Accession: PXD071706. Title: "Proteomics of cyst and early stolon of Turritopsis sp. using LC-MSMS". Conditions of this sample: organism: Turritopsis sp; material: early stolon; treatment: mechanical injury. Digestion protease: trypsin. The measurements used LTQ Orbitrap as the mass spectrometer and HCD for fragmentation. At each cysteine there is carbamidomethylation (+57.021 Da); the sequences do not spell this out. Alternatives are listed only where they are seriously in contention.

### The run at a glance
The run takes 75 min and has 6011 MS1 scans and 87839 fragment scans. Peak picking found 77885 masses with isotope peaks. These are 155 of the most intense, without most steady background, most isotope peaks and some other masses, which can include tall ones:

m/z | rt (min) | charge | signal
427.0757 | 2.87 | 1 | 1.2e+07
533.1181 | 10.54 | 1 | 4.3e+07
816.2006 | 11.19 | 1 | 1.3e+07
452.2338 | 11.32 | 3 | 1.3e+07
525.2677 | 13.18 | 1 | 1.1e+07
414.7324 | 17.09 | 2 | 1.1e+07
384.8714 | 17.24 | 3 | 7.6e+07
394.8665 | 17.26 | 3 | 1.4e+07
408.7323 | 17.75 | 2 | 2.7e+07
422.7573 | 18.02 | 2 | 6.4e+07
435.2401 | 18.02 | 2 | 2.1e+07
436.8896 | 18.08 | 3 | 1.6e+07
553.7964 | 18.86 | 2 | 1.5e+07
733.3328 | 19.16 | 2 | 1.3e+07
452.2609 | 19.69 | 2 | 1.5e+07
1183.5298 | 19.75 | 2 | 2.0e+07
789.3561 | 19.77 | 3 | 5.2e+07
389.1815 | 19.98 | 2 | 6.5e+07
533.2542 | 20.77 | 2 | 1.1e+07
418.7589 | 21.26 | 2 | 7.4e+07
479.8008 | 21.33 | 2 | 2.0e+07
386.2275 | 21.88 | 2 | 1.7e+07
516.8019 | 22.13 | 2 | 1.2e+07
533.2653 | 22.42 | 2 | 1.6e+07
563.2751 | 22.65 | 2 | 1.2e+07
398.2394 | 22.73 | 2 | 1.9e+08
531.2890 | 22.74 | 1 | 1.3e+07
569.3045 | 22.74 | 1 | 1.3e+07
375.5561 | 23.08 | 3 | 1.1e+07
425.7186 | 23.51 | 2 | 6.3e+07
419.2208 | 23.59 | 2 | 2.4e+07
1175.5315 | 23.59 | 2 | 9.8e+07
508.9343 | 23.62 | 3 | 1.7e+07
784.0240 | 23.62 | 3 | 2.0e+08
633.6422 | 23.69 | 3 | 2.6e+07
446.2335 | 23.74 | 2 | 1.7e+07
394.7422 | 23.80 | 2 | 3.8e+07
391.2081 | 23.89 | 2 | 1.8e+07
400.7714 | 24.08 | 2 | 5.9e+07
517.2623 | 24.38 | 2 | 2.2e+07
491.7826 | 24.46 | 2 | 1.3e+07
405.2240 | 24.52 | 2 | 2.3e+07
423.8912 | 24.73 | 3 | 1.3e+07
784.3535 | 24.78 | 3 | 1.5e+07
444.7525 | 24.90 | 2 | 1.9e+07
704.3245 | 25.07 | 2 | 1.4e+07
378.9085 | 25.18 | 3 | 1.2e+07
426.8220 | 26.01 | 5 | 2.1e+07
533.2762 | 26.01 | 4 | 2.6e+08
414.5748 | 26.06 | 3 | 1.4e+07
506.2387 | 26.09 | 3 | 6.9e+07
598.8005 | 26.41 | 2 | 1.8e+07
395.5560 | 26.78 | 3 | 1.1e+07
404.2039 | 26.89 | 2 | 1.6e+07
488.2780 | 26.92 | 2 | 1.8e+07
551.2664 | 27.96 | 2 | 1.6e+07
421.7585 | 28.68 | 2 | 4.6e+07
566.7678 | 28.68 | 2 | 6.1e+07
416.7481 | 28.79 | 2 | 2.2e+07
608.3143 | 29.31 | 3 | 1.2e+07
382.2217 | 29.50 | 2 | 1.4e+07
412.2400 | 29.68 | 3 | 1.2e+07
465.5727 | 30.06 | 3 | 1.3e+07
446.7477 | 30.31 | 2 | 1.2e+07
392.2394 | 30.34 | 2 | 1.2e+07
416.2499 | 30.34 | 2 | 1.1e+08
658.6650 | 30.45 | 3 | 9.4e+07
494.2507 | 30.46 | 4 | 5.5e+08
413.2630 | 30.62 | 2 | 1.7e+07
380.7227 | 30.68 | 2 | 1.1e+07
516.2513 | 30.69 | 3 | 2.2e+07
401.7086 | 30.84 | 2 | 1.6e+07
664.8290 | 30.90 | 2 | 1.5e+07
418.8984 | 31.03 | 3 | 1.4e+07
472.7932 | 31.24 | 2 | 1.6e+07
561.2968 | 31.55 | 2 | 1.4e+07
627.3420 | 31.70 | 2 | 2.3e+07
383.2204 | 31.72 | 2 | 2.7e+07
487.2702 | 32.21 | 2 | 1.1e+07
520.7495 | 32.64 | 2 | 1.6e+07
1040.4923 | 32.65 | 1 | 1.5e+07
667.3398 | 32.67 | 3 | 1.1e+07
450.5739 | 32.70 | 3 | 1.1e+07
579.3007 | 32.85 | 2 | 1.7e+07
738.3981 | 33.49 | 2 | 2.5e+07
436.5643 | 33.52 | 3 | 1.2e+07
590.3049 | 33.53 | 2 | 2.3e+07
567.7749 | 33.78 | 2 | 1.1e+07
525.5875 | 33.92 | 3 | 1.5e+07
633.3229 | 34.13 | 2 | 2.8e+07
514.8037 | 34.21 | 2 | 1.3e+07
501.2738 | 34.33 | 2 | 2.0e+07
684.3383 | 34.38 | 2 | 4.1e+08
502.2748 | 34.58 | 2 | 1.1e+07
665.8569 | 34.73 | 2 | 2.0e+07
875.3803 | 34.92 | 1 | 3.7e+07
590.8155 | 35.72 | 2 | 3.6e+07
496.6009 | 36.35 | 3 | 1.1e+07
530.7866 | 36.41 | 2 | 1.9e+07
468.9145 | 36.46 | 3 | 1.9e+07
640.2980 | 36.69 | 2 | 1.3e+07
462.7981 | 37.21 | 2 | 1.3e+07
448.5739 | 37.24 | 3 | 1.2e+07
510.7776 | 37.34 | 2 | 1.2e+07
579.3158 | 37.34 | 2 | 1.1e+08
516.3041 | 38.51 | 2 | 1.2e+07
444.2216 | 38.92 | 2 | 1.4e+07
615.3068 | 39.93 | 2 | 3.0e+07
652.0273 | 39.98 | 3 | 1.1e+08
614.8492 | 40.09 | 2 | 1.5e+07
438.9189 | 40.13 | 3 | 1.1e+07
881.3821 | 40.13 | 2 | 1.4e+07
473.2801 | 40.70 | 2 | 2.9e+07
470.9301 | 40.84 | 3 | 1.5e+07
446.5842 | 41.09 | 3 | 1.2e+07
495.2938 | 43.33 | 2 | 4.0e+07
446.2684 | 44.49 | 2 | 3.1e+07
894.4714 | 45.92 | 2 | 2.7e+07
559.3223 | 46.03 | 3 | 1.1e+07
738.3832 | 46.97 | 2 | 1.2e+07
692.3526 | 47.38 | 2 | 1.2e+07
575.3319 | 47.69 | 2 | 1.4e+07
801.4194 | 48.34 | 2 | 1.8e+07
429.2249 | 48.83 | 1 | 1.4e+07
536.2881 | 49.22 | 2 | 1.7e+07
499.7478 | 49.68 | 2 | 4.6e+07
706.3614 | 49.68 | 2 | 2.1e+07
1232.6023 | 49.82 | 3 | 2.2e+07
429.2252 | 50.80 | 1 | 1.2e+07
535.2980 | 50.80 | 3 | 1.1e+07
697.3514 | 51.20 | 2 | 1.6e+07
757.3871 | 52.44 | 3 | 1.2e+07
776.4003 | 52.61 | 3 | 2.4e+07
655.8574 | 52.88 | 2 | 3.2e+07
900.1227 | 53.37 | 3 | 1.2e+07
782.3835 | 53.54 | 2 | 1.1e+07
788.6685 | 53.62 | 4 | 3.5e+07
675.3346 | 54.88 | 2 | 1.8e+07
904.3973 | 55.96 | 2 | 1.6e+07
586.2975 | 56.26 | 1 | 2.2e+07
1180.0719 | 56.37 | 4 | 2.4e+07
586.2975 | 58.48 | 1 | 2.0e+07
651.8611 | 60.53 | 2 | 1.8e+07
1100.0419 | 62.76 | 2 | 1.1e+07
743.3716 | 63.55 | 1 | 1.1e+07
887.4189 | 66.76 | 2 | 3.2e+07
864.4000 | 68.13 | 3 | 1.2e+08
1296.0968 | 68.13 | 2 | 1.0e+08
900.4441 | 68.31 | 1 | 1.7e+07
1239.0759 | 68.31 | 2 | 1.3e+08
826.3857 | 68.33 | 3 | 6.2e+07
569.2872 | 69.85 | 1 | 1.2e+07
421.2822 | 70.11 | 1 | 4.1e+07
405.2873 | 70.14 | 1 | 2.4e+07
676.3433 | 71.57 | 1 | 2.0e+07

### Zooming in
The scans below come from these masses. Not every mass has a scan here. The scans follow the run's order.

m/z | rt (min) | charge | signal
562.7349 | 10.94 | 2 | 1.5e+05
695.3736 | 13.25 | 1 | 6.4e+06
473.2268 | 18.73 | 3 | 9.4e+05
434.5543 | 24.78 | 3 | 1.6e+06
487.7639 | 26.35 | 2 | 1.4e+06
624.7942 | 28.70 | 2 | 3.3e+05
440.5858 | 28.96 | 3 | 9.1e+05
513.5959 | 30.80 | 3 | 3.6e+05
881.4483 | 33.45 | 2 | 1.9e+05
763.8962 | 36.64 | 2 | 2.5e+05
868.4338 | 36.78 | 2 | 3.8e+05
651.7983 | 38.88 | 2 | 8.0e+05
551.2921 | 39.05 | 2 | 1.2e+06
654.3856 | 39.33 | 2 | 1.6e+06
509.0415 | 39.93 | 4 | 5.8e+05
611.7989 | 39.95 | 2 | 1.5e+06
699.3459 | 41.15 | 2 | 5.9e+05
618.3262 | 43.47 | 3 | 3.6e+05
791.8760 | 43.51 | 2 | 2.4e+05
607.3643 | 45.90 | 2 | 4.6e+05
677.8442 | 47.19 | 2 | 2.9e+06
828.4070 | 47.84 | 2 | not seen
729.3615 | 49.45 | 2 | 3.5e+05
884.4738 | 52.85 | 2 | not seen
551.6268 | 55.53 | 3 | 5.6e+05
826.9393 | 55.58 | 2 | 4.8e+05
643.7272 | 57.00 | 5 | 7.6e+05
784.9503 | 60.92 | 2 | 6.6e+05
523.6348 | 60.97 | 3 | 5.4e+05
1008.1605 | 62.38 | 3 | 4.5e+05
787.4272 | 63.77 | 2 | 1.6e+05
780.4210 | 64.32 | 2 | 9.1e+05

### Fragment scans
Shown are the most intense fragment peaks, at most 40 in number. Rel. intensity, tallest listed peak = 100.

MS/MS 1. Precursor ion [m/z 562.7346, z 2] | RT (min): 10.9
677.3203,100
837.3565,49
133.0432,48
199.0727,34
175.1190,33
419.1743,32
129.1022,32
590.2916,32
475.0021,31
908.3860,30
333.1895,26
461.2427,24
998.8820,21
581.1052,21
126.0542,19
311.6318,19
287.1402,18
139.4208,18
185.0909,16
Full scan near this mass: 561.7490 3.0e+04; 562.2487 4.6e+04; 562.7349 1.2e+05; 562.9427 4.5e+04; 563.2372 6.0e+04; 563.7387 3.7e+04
Putative IDs:
  ESACSEQSAR (very strong)
Explained peaks: 133.0432: immonium C(cam) | 175.1190: y1 | 199.0727: b2-H2O | 287.1402: y5-NH3++ | 333.1895: y3 | 419.1743: y7++ | 461.2427: y4 | 590.2916: y5 | 677.3203: y6 | 837.3565: y7 | 908.3860: y8

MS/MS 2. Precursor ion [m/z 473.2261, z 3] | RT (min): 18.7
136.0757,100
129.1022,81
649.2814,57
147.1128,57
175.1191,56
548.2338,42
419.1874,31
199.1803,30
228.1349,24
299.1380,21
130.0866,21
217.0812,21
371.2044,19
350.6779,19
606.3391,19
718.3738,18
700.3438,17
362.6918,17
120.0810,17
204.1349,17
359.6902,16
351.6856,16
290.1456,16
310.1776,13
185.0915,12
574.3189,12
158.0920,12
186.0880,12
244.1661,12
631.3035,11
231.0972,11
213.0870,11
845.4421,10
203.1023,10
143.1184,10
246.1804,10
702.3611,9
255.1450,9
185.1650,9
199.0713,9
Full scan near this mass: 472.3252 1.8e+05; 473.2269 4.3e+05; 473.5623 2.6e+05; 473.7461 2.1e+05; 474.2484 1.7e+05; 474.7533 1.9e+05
Putative IDs: no peptide assigned

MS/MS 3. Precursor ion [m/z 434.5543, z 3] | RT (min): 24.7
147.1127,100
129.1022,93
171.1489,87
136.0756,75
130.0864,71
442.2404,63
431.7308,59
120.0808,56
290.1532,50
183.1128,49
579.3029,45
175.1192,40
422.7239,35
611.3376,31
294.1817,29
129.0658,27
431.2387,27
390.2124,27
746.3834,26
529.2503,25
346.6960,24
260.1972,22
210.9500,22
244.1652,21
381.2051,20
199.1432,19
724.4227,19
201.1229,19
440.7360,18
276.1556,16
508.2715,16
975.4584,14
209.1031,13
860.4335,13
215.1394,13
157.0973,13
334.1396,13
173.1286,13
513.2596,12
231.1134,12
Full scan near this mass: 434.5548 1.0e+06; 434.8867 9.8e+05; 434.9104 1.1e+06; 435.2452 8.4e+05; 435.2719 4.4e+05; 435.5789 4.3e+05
Putative IDs:
  VVGADNSEVHFK (very strong)
Explained peaks: 120.0808: immonium F | 129.1022: y1-H2O | 130.0864: y1-NH3 | 147.1127: y1 | 171.1489: a2 | 199.1432: b2 | 294.1817: y2 | 431.2387: y3 | 746.3834: y6 | 860.4335: y7 | 975.4584: y8

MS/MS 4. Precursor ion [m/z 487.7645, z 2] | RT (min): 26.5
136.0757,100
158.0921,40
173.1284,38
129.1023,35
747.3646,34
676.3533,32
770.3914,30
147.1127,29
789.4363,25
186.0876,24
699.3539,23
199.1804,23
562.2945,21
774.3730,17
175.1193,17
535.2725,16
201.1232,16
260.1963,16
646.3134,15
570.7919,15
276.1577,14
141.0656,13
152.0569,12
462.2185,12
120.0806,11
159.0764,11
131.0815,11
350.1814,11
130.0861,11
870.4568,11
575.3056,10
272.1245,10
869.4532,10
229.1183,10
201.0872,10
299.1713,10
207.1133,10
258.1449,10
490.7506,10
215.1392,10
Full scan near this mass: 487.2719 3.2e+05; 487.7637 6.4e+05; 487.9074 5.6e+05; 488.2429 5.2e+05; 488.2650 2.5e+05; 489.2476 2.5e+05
Putative IDs:
  NALTLADEK (very strong)
Explained peaks: 129.1023: y1-H2O | 130.0861: y1-NH3 | 147.1127: y1 | 158.0921: a2 | 186.0876: b2 | 258.1449: y2-H2O | 276.1577: y2 | 299.1713: b3 | 462.2185: y4 | 575.3056: y5 | 676.3533: y6 | 789.4363: y7

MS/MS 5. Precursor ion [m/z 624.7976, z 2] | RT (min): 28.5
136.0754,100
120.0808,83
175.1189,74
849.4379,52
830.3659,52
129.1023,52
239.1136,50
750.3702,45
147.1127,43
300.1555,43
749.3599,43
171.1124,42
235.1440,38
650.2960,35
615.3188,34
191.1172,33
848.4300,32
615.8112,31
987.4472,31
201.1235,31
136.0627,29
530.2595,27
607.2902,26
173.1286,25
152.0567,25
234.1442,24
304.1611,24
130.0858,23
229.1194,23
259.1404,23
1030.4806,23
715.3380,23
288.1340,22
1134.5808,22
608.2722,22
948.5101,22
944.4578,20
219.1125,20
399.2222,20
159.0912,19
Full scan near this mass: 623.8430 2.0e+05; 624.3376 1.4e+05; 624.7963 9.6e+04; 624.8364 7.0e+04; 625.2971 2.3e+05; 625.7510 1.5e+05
Putative IDs:
  FASIDNAPEER (very strong)
Explained peaks: 120.0808: immonium F | 175.1189: y1 | 191.1172: a2 | 219.1125: b2 | 288.1340: b3-H2O | 304.1611: y2 | 530.2595: y4 | 715.3380: y6 | 830.3659: y7 | 1030.4806: y9

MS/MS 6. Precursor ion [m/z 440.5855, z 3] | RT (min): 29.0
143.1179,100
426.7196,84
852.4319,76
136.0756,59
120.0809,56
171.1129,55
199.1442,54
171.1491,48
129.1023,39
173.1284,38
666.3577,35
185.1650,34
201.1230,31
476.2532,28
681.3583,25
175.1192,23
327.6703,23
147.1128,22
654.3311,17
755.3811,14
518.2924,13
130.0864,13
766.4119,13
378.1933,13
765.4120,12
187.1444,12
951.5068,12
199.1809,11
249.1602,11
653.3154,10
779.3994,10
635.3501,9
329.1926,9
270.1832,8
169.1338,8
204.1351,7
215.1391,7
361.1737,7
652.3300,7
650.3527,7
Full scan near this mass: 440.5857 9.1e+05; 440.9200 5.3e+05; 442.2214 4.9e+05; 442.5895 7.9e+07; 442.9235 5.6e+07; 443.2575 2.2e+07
Putative IDs:
  AVVVVPTHDNLR (very strong)
Explained peaks: 143.1179: a2 | 171.1129: b2 | 171.1491: int VV-CO | 175.1192: y1 | 199.1442: int VV | 270.1832: b3 | 327.6703: y5++ | 378.1933: y6++ | 426.7196: y7++ | 476.2532: y8++ | 654.3311: y5 | 755.3811: y6 | 852.4319: y7 | 951.5068: y8

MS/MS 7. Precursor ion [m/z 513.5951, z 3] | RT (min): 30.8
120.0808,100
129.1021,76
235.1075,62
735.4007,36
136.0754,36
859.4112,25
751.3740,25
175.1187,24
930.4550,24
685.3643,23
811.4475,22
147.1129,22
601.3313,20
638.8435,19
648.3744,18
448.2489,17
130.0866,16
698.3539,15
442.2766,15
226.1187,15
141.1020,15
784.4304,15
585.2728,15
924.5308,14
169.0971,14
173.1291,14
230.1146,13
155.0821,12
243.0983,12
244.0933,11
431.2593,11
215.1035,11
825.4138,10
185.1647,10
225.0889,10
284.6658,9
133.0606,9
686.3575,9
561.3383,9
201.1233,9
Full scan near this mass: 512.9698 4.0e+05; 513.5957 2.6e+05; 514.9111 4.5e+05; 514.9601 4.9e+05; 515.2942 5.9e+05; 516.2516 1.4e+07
Putative IDs:
  DFGASHIIIGHSER (strong)
Explained peaks: 120.0808: immonium F | 175.1187: y1 | 235.1075: a2 | 585.2728: y5 | 601.3313: y11-H2O++ | 638.8435: y12++ | 698.3539: y6 | 811.4475: y7 | 924.5308: y8

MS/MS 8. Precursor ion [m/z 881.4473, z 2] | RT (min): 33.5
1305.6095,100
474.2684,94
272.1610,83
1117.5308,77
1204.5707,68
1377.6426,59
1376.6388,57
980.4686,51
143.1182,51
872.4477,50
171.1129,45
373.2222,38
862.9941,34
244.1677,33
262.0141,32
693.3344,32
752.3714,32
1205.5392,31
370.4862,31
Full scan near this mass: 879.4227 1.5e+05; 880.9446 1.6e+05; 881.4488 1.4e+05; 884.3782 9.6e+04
Putative IDs:
  GITIATSHVEYDTPTR selected as M+1 (very strong)
Explained peaks: 143.1182: a2 | 171.1129: b2 | 244.1677: a3 | 272.1610: b3 | 373.2222: y3 | 474.2684: y4 | 980.4686: y8 | 1117.5308: y9 | 1204.5707: y10 | 1305.6095: y11 | 1376.6388: y12 | 1377.6426: y12 iso1

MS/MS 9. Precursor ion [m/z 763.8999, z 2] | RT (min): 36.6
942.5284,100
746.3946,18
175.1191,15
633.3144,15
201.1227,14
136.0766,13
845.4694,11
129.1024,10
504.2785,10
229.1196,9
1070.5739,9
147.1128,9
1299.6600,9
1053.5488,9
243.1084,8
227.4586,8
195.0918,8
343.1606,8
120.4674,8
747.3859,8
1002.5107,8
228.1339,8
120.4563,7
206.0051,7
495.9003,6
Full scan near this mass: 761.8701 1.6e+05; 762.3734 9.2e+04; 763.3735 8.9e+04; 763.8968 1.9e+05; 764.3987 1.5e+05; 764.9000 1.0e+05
Putative IDs:
  VENNQPVIEDITR (very strong)
Explained peaks: 175.1191: y1 | 201.1227: a2 | 229.1196: b2 | 243.1084: int NQ | 343.1606: b3 | 504.2785: y4 | 633.3144: y5 | 746.3946: y6 | 845.4694: y7 | 942.5284: y8 | 1053.5488: y9-NH3 | 1070.5739: y9

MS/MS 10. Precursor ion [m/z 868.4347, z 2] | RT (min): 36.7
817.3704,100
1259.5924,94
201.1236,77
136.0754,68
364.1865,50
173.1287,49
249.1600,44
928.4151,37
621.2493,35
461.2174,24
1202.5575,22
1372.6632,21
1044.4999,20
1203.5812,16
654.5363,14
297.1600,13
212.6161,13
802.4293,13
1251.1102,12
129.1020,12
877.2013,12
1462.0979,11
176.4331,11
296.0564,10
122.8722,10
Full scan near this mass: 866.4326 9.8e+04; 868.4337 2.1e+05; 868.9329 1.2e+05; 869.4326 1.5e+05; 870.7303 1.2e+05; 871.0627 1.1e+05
Putative IDs:
  TVYIGGTVQPVCGPCK (very strong)
Explained peaks: 129.1020: y1-H2O | 136.0754: immonium Y | 173.1287: a2 | 201.1236: b2 | 364.1865: b3 | 461.2174: y4 | 621.2493: y5 | 817.3704: y7 | 1044.4999: y9 | 1202.5575: y11 | 1259.5924: y12 | 1372.6632: y13

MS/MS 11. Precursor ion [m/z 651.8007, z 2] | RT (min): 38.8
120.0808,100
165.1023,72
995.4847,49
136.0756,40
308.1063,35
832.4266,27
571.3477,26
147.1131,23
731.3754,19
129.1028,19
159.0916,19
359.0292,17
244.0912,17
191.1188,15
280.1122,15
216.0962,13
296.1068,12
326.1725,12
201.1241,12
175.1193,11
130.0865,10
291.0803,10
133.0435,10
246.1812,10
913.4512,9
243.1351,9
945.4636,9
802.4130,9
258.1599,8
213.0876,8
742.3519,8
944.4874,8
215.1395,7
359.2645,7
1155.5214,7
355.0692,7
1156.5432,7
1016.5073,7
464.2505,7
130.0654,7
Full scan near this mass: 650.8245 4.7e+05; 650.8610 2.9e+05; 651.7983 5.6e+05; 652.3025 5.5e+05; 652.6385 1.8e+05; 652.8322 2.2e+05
Putative IDs:
  FCYTCPDIVK (very strong)
Explained peaks: 120.0808: immonium F | 129.1028: y1-H2O | 130.0865: y1-NH3 | 133.0435: immonium C(cam) | 136.0756: immonium Y | 147.1131: y1 | 213.0876: int PD | 246.1812: y2 | 280.1122: a2 | 308.1063: b2 | 326.1725: int PDI | 359.2645: y3 | 571.3477: y5 | 731.3754: y6 | 832.4266: y7 | 995.4847: y8 | 1155.5214: y9

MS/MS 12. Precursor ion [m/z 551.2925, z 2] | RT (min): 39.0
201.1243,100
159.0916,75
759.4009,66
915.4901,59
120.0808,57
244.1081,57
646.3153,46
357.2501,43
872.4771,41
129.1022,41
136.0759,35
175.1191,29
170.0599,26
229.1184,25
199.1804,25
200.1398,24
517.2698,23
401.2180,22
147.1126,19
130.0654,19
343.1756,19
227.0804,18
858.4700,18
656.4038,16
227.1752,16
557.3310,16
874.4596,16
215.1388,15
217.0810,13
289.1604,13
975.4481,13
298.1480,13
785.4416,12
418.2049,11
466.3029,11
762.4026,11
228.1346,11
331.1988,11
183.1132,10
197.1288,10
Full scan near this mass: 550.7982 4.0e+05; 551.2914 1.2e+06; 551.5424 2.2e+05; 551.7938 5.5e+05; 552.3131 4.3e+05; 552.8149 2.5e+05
Putative IDs:
  WGVIEVENR (very strong)
Explained peaks: 159.0916: immonium W | 175.1191: y1 | 244.1081: b2 | 289.1604: y2 | 343.1756: b3 | 418.2049: y3 | 517.2698: y4 | 646.3153: y5 | 759.4009: y6 | 858.4700: y7 | 915.4901: y8

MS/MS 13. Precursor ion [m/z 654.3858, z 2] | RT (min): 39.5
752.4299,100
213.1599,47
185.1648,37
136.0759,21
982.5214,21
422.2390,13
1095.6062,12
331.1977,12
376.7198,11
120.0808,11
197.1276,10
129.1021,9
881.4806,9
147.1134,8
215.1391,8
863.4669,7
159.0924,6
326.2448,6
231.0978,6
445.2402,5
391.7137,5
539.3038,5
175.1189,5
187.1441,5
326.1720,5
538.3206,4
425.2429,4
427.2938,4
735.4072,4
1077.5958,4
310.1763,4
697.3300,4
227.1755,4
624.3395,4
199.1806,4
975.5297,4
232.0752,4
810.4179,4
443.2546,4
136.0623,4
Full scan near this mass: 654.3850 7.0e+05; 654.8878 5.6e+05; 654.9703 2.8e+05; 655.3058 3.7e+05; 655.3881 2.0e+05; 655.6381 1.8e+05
Putative IDs:
  VLLTEPPLNPSK (very strong)
Explained peaks: 129.1021: y1-H2O | 147.1134: y1 | 185.1648: a2 | 187.1441: int LT-CO | 197.1276: int LT-H2O | 199.1806: int LL-CO | 213.1599: b2 | 215.1391: int LT | 227.1755: int LL | 231.0978: int TE | 326.2448: b3 | 331.1977: y3 | 376.7198: y7++ | 422.2390: int PPLN | 427.2938: b4 | 445.2402: y4 | 538.3206: b5-H2O | 539.3038: y10-H2O++ | 735.4072: y7-NH3 | 752.4299: y7 | 863.4669: y8-H2O | 881.4806: y8 | 982.5214: y9 | 1077.5958: y10-H2O | 1095.6062: y10

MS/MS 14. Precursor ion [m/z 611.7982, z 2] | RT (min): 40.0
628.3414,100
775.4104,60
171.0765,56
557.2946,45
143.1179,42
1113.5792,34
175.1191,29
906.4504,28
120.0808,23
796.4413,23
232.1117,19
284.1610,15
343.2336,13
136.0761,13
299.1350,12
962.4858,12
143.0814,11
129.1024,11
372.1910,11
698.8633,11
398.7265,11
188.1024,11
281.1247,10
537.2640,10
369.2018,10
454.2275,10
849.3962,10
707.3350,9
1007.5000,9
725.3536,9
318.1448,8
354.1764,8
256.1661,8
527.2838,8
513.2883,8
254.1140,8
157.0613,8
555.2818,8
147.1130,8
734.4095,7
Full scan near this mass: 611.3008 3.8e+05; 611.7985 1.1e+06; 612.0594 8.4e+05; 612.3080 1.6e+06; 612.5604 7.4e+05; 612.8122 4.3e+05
Putative IDs:
  GGTTMFPGIADR (strong)
Explained peaks: 120.0808: immonium F | 175.1191: y1 | 188.1024: a3 | 299.1350: b4-H2O | 454.2275: int PGIAD | 628.3414: y6 | 775.4104: y7 | 906.4504: y8 | 1007.5000: y9

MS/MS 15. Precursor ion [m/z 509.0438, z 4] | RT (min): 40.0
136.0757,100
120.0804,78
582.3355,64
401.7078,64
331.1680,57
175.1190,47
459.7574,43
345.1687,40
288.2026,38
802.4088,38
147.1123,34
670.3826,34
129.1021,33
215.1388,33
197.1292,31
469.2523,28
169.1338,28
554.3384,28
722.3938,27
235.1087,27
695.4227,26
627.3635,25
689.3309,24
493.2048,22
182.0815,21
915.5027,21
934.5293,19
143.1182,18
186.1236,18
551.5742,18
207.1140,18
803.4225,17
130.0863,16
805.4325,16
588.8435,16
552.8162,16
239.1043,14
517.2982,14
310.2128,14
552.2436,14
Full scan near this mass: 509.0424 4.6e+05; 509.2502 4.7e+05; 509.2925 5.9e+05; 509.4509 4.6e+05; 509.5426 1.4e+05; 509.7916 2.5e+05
Putative IDs:
  TRPNILYAAVGIHPHFVK (very strong)
Explained peaks: 120.0804: immonium F | 129.1021: y1-H2O | 130.0863: y1-NH3 | 136.0757: immonium Y | 147.1123: y1 | 197.1292: y3++ | 469.2523: b4 | 517.2982: y9++ | 552.8162: y10++ | 554.3384: a5 | 582.3355: b5 | 627.3635: y5 | 695.4227: b6 | 934.5293: y8

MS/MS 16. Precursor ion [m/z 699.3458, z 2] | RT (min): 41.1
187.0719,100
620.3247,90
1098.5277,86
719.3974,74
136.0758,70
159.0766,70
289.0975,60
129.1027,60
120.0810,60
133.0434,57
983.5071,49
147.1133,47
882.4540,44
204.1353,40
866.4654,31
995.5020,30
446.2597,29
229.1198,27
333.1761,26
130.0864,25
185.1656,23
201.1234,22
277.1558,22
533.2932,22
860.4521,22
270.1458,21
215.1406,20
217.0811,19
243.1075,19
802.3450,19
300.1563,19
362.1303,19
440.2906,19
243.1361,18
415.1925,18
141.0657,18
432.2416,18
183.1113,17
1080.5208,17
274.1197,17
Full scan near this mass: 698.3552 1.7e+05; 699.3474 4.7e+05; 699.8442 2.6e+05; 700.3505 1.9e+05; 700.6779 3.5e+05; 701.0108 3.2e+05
Putative IDs:
  GEIDTYVSTVEGK (very strong)
Explained peaks: 129.1027: y1-H2O | 130.0864: y1-NH3 | 136.0758: immonium Y | 147.1133: y1 | 159.0766: a2 | 183.1113: int TV-H2O | 187.0719: b2 | 201.1234: int TV | 204.1353: y2 | 215.1406: int EI-CO | 217.0811: int DT | 229.1198: int ID | 243.1361: int EI | 300.1563: b3 | 333.1761: y3 | 432.2416: y4 | 533.2932: y5 | 620.3247: y6 | 719.3974: y7 | 882.4540: y8 | 983.5071: y9 | 1080.5208: y10-H2O | 1098.5277: y10

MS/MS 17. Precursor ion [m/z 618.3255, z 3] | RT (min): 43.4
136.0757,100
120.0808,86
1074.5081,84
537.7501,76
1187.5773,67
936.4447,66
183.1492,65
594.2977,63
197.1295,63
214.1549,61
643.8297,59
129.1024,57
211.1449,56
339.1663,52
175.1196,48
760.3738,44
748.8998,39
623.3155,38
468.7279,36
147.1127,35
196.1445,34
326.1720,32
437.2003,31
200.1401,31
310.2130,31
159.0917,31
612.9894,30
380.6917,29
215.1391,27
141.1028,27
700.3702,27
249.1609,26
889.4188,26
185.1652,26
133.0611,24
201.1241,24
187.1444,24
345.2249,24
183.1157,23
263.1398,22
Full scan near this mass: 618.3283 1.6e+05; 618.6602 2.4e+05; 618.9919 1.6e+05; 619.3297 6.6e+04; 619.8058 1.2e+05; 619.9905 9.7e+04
Putative IDs: unidentified

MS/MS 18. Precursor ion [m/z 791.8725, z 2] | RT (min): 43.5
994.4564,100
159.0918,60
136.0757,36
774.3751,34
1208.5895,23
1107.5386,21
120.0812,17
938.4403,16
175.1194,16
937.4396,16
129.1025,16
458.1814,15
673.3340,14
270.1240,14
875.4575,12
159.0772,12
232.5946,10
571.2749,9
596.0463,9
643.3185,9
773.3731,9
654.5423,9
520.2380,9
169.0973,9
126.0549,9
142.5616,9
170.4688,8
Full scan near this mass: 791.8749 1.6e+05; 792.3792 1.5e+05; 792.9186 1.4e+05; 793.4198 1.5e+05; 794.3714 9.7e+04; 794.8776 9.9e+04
Putative IDs:
  GMWTIGYTGQSPER (very strong)
Explained peaks: 136.0757: immonium Y | 159.0772: int TG | 159.0918: immonium W | 175.1194: y1 | 458.1814: b4-H2O | 571.2749: b5-H2O | 673.3340: y6 | 774.3751: y7 | 937.4396: y8 | 938.4403: y8 iso1 | 994.4564: y9 | 1107.5386: y10 | 1208.5895: y11

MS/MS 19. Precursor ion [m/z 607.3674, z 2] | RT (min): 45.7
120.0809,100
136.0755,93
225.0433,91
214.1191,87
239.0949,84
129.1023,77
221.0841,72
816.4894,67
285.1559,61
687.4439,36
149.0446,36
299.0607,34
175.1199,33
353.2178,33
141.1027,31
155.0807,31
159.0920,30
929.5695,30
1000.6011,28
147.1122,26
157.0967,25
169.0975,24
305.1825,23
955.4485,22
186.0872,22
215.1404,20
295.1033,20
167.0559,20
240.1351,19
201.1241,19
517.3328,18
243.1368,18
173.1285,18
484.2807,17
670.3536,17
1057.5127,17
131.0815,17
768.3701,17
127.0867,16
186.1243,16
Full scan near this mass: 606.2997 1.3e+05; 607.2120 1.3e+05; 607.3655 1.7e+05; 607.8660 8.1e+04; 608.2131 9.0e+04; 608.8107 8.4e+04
Putative IDs:
  VNALEAVVLASK (moderate)
  VNALEAVVIASK (very weak)
Explained peaks for the first candidate: 129.1023: y1-H2O | 147.1122: y1 | 186.1243: a2 | 214.1191: b2 | 285.1559: b3 | 305.1825: y3 | 517.3328: y5 | 687.4439: y7 | 816.4894: y8 | 929.5695: y9 | 1000.6011: y10

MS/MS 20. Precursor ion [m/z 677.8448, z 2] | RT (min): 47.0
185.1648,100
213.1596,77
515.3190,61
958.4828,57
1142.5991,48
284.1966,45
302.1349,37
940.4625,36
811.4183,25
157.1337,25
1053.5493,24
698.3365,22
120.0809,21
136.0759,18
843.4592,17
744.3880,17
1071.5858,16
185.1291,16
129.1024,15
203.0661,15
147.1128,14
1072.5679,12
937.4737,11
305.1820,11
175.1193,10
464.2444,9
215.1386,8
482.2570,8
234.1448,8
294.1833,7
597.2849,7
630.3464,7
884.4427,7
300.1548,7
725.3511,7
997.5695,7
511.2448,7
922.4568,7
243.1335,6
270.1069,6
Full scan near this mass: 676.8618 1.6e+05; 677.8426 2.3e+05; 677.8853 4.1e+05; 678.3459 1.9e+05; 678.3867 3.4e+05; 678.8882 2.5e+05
Putative IDs:
  SDVLELTDSTFK (very strong)
Explained peaks: 120.0809: immonium F | 129.1024: y1-H2O | 147.1128: y1 | 203.0661: b2 | 294.1833: y2 | 302.1349: b3 | 482.2570: y4 | 597.2849: y5 | 698.3365: y6 | 811.4183: y7 | 922.4568: y8-H2O | 940.4625: y8 | 1053.5493: y9

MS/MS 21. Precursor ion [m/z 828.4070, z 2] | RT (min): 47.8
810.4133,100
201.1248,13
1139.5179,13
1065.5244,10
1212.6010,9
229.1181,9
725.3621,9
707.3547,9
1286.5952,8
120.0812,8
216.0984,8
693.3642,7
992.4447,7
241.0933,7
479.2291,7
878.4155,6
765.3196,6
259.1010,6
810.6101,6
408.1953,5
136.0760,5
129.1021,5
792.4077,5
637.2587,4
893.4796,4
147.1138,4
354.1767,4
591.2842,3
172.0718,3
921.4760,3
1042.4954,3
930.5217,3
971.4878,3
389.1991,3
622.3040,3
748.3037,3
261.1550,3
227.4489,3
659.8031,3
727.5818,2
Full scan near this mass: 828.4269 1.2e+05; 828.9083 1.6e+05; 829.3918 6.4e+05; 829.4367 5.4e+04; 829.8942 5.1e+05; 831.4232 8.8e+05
Putative IDs:
  DLSQFGDTVTIACTK (very strong)
Explained peaks: 120.0812: immonium F | 129.1021: y1-H2O | 147.1138: y1 | 201.1248: a2 | 229.1181: b2 | 408.1953: y3 | 479.2291: y4 | 591.2842: b5 | 693.3642: y6 | 893.4796: y8 | 1065.5244: y10 | 1212.6010: y11

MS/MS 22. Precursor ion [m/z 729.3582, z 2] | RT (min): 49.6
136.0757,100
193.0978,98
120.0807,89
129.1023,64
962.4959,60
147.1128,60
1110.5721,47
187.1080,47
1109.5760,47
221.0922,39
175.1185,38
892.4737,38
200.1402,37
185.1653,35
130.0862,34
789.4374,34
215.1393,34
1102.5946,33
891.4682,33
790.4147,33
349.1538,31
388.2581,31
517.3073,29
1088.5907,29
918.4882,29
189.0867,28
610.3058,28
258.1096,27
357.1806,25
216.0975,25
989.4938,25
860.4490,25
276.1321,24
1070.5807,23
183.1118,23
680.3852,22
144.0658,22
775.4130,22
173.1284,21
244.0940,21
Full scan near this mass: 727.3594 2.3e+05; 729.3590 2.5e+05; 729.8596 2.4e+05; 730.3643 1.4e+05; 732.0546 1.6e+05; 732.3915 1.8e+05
Putative IDs:
  GYQFATCLEGALK (very strong)
Explained peaks: 120.0807: immonium F | 129.1023: y1-H2O | 130.0862: y1-NH3 | 136.0757: immonium Y | 147.1128: y1 | 193.0978: a2 | 221.0922: b2 | 258.1096: int EGA | 349.1538: b3 | 388.2581: y4 | 517.3073: y5 | 610.3058: y11-H2O++ | 790.4147: y7 | 891.4682: y8 | 962.4959: y9 | 1109.5760: y10 | 1110.5721: y10 iso1

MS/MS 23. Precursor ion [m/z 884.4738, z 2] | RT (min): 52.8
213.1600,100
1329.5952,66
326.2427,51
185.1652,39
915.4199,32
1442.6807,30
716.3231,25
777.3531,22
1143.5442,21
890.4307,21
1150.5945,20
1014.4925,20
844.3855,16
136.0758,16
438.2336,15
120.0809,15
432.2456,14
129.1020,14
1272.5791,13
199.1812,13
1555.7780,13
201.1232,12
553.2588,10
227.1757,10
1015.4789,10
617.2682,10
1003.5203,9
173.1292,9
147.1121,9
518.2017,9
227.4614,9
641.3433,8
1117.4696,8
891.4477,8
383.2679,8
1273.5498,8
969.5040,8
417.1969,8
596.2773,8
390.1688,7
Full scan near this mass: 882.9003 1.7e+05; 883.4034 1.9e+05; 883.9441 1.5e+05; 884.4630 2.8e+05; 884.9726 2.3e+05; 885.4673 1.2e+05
Putative IDs:
  VILIGEEVAQYDGAYK (strong)
Explained peaks: 129.1020: y1-H2O | 136.0758: immonium Y | 147.1121: y1 | 185.1652: a2 | 199.1812: int IL-CO | 213.1600: b2 | 227.1757: int IL | 326.2427: b3 | 438.2336: y4 | 553.2588: y5 | 716.3231: y6 | 844.3855: y7 | 915.4199: y8 | 1014.4925: y9 | 1143.5442: y10 | 1272.5791: y11 | 1329.5952: y12 | 1442.6807: y13 | 1555.7780: y14

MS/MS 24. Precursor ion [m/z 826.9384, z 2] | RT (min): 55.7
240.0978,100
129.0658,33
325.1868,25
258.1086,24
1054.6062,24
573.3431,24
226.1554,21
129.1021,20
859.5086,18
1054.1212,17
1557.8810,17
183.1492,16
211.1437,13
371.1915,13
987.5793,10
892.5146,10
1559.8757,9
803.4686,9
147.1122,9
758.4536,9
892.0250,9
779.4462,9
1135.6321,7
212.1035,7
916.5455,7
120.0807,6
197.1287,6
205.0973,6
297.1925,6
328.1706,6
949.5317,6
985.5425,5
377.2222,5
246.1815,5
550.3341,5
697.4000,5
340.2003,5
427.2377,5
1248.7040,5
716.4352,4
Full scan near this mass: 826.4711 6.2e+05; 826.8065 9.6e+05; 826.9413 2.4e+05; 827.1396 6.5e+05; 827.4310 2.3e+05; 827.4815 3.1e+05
Putative IDs:
  GFAENFALSGAAAVISK (strong)
Explained peaks: 120.0807: immonium F | 129.1021: y1-H2O | 147.1122: y1 | 205.0973: b2 | 716.4352: y8 | 803.4686: y9 | 916.5455: y10 | 987.5793: y11 | 1248.7040: y13

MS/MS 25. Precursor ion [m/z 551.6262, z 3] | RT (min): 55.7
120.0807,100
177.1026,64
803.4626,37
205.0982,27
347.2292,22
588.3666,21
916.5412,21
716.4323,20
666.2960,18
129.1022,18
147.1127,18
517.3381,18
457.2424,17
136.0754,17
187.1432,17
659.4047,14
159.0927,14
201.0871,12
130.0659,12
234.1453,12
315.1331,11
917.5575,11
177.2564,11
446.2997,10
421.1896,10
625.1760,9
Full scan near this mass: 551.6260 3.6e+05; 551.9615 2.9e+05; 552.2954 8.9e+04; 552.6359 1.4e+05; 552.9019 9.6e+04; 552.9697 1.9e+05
The same neutral mass as scan 24, in a different charge state and at about the same time. Recurring here: scan 24's b2, y1, y8, y9 and y10.
Putative IDs:
  GFAENFALSGAAAVISK (very strong)
Explained peaks: 120.0807: immonium F | 129.1022: y1-H2O | 147.1127: y1 | 177.1026: a2 | 201.0871: int AE | 205.0982: b2 | 234.1453: y2 | 315.1331: int AEN | 347.2292: y3 | 446.2997: y4 | 517.3381: y5 | 588.3666: y6 | 659.4047: y7 | 666.2960: b6 | 716.4323: y8 | 803.4626: y9 | 916.5412: y10

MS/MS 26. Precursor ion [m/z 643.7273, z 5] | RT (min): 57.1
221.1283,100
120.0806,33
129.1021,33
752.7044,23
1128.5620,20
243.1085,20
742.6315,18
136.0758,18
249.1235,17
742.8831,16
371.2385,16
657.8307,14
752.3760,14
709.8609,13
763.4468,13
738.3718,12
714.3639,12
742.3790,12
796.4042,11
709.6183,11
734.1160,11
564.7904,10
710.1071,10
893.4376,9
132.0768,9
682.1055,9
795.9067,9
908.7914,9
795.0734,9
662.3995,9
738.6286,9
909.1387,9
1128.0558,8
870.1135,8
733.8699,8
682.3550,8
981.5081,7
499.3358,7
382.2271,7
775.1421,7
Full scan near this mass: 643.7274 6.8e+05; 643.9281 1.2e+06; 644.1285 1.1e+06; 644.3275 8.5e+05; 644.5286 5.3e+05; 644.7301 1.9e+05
Putative IDs:
  TFNQVEIKPEMIGHYLGEFSMTYKPVR (very strong)
Explained peaks: 120.0806: immonium F | 136.0758: immonium Y | 221.1283: a2 | 243.1085: int NQ | 249.1235: b2 | 371.2385: y3 | 382.2271: y6++ | 499.3358: y4 | 564.7904: y9++ | 657.8307: y11++ | 662.3995: y5 | 714.3639: y12++ | 752.3760: y19+++ | 752.7044: y19+++ iso1 | 763.4468: y6 | 795.0734: y20+++ | 795.9067: y13++ | 796.4042: y13++ iso1 | 908.7914: y23+++ | 981.5081: y8 | 1128.0558: y19++ | 1128.5620: y19++ iso1

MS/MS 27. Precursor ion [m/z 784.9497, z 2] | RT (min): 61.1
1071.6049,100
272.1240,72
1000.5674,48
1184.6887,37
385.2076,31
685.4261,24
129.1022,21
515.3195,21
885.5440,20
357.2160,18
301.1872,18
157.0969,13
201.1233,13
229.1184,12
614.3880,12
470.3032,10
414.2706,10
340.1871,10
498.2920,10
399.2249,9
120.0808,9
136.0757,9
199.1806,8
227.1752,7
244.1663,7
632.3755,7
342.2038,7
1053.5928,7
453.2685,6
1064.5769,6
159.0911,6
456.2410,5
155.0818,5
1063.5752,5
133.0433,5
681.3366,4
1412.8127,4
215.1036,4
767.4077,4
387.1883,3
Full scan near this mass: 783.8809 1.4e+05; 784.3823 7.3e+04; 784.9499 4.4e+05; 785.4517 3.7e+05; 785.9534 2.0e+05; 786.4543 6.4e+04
Putative IDs:
  GVDLLADTVAVTLGPK (very strong)
Explained peaks: 129.1022: a2 | 155.0818: int GP | 157.0969: b2 | 199.1806: int LL-CO | 201.1233: int TV | 215.1036: int VD | 227.1752: int LL | 229.1184: int DL | 244.1663: y2 | 272.1240: b3 | 301.1872: y3 | 342.2038: int DLL | 357.2160: a4 | 385.2076: b4 | 387.1883: int ADTV | 414.2706: y4 | 498.2920: b5 | 515.3195: y5 | 614.3880: y6 | 685.4261: y7 | 885.5440: y9 | 1000.5674: y10 | 1053.5928: y11-H2O | 1071.6049: y11 | 1184.6887: y12 | 1412.8127: y14

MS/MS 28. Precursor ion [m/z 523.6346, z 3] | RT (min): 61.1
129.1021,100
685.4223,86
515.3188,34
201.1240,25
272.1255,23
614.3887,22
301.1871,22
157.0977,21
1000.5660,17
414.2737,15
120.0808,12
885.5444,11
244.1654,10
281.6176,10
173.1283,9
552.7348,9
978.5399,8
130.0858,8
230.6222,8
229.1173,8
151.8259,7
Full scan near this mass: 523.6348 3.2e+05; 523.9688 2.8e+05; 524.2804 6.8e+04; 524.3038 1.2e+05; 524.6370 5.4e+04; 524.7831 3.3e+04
Same neutral mass as scan 27, in a different charge state and at about the same time. The peaks in common include that scan's y2, y3, y4, y5, y6, y7, y9 and y10.
Putative IDs:
  GVDLLADTVAVTLGPK (very strong)
Explained peaks: 129.1021: a2 | 130.0858: y1-NH3 | 157.0977: b2 | 173.1283: int TV-CO | 201.1240: int TV | 229.1173: int DL | 244.1654: y2 | 272.1255: b3 | 301.1871: y3 | 414.2737: y4 | 515.3188: y5 | 614.3887: y6 | 685.4223: y7 | 885.5444: y9 | 1000.5660: y10

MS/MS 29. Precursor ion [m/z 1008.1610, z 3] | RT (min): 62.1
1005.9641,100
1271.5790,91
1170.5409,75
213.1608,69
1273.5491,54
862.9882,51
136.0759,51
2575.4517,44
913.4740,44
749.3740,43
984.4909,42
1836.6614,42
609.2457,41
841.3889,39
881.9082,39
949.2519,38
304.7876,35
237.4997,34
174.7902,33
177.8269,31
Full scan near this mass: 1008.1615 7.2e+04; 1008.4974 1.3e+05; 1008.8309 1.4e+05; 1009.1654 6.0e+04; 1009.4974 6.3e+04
Putative IDs:
  VIIWNTADVPPN[Deamidated]ETSITGEEMSDLYVK (weak)
Explained peaks: 136.0759: immonium Y | 213.1608: b2 | 913.4740: b8 | 1005.9641: y18++ | 1170.5409: y10 | 1271.5790: y11

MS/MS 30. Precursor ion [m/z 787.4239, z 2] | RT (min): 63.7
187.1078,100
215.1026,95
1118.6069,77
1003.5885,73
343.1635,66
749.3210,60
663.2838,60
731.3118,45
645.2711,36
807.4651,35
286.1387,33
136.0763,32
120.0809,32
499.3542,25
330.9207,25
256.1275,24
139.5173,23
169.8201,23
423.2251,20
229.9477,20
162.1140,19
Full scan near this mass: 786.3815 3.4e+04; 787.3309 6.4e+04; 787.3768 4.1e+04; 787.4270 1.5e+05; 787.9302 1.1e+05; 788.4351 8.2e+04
Putative IDs: no confident match

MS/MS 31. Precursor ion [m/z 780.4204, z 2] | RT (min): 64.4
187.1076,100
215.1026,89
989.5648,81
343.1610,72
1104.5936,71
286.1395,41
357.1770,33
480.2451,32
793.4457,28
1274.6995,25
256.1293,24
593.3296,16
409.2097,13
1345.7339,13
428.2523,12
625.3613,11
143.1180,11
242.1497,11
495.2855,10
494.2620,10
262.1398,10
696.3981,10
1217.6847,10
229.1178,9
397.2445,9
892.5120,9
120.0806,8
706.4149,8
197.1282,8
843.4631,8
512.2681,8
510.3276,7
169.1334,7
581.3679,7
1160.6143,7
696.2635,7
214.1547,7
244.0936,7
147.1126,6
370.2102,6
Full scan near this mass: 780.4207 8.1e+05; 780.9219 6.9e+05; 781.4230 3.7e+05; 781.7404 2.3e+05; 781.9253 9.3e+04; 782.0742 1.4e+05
Putative IDs:
  DVAGIDPVSLIAFDK (very strong)
Explained peaks: 120.0806: immonium F | 147.1126: y1 | 169.1334: int PV-CO | 187.1076: a2 | 197.1282: int PV | 215.1026: b2 | 229.1178: int ID | 242.1497: int AGI | 262.1398: y2 | 286.1395: b3 | 343.1610: b4 | 357.1770: int AGID | 397.2445: int PVSL | 409.2097: y3 | 480.2451: y4 | 495.2855: y9++ | 510.3276: int PVSLI | 581.3679: int PVSLIA | 593.3296: y5 | 706.4149: y6 | 793.4457: y7 | 892.5120: y8 | 989.5648: y9 | 1104.5936: y10 | 1217.6847: y11 | 1274.6995: y12 | 1345.7339: y13

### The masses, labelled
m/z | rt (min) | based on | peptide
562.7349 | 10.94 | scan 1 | ESACSEQSAR
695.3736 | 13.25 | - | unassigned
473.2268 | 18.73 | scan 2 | unassigned
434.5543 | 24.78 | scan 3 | VVGADNSEVHFK
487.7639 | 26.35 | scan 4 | NALTLADEK
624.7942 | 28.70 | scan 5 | FASIDNAPEER
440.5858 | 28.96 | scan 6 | AVVVVPTHDNLR
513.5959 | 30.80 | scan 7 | DFGASHIIIGHSER
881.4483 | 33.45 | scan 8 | GITIATSHVEYDTPTR selected as M+1
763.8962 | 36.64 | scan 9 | VENNQPVIEDITR
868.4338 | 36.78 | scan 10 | TVYIGGTVQPVCGPCK
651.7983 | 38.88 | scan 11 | FCYTCPDIVK
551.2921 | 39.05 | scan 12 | WGVIEVENR
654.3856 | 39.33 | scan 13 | VLLTEPPLNPSK
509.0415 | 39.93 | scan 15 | TRPNILYAAVGIHPHFVK
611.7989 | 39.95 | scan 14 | GGTTMFPGIADR
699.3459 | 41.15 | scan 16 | GEIDTYVSTVEGK
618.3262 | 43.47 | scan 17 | unassigned
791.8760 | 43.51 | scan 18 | GMWTIGYTGQSPER
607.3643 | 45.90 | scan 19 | VNALEAVVLASK (I or L uncertain)
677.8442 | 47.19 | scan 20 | SDVLELTDSTFK
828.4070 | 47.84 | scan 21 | DLSQFGDTVTIACTK
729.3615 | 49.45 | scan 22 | GYQFATCLEGALK
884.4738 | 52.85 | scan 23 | VILIGEEVAQYDGAYK
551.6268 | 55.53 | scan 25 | GFAENFALSGAAAVISK
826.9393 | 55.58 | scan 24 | GFAENFALSGAAAVISK
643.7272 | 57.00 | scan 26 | TFNQVEIKPEMIGHYLGEFSMTYKPVR
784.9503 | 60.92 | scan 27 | GVDLLADTVAVTLGPK
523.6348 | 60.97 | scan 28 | GVDLLADTVAVTLGPK
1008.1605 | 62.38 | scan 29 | VIIWNTADVPPN[Deamidated]ETSITGEEMSDLYVK (uncertain)
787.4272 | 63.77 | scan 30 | unassigned
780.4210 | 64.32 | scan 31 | DVAGIDPVSLIAFDK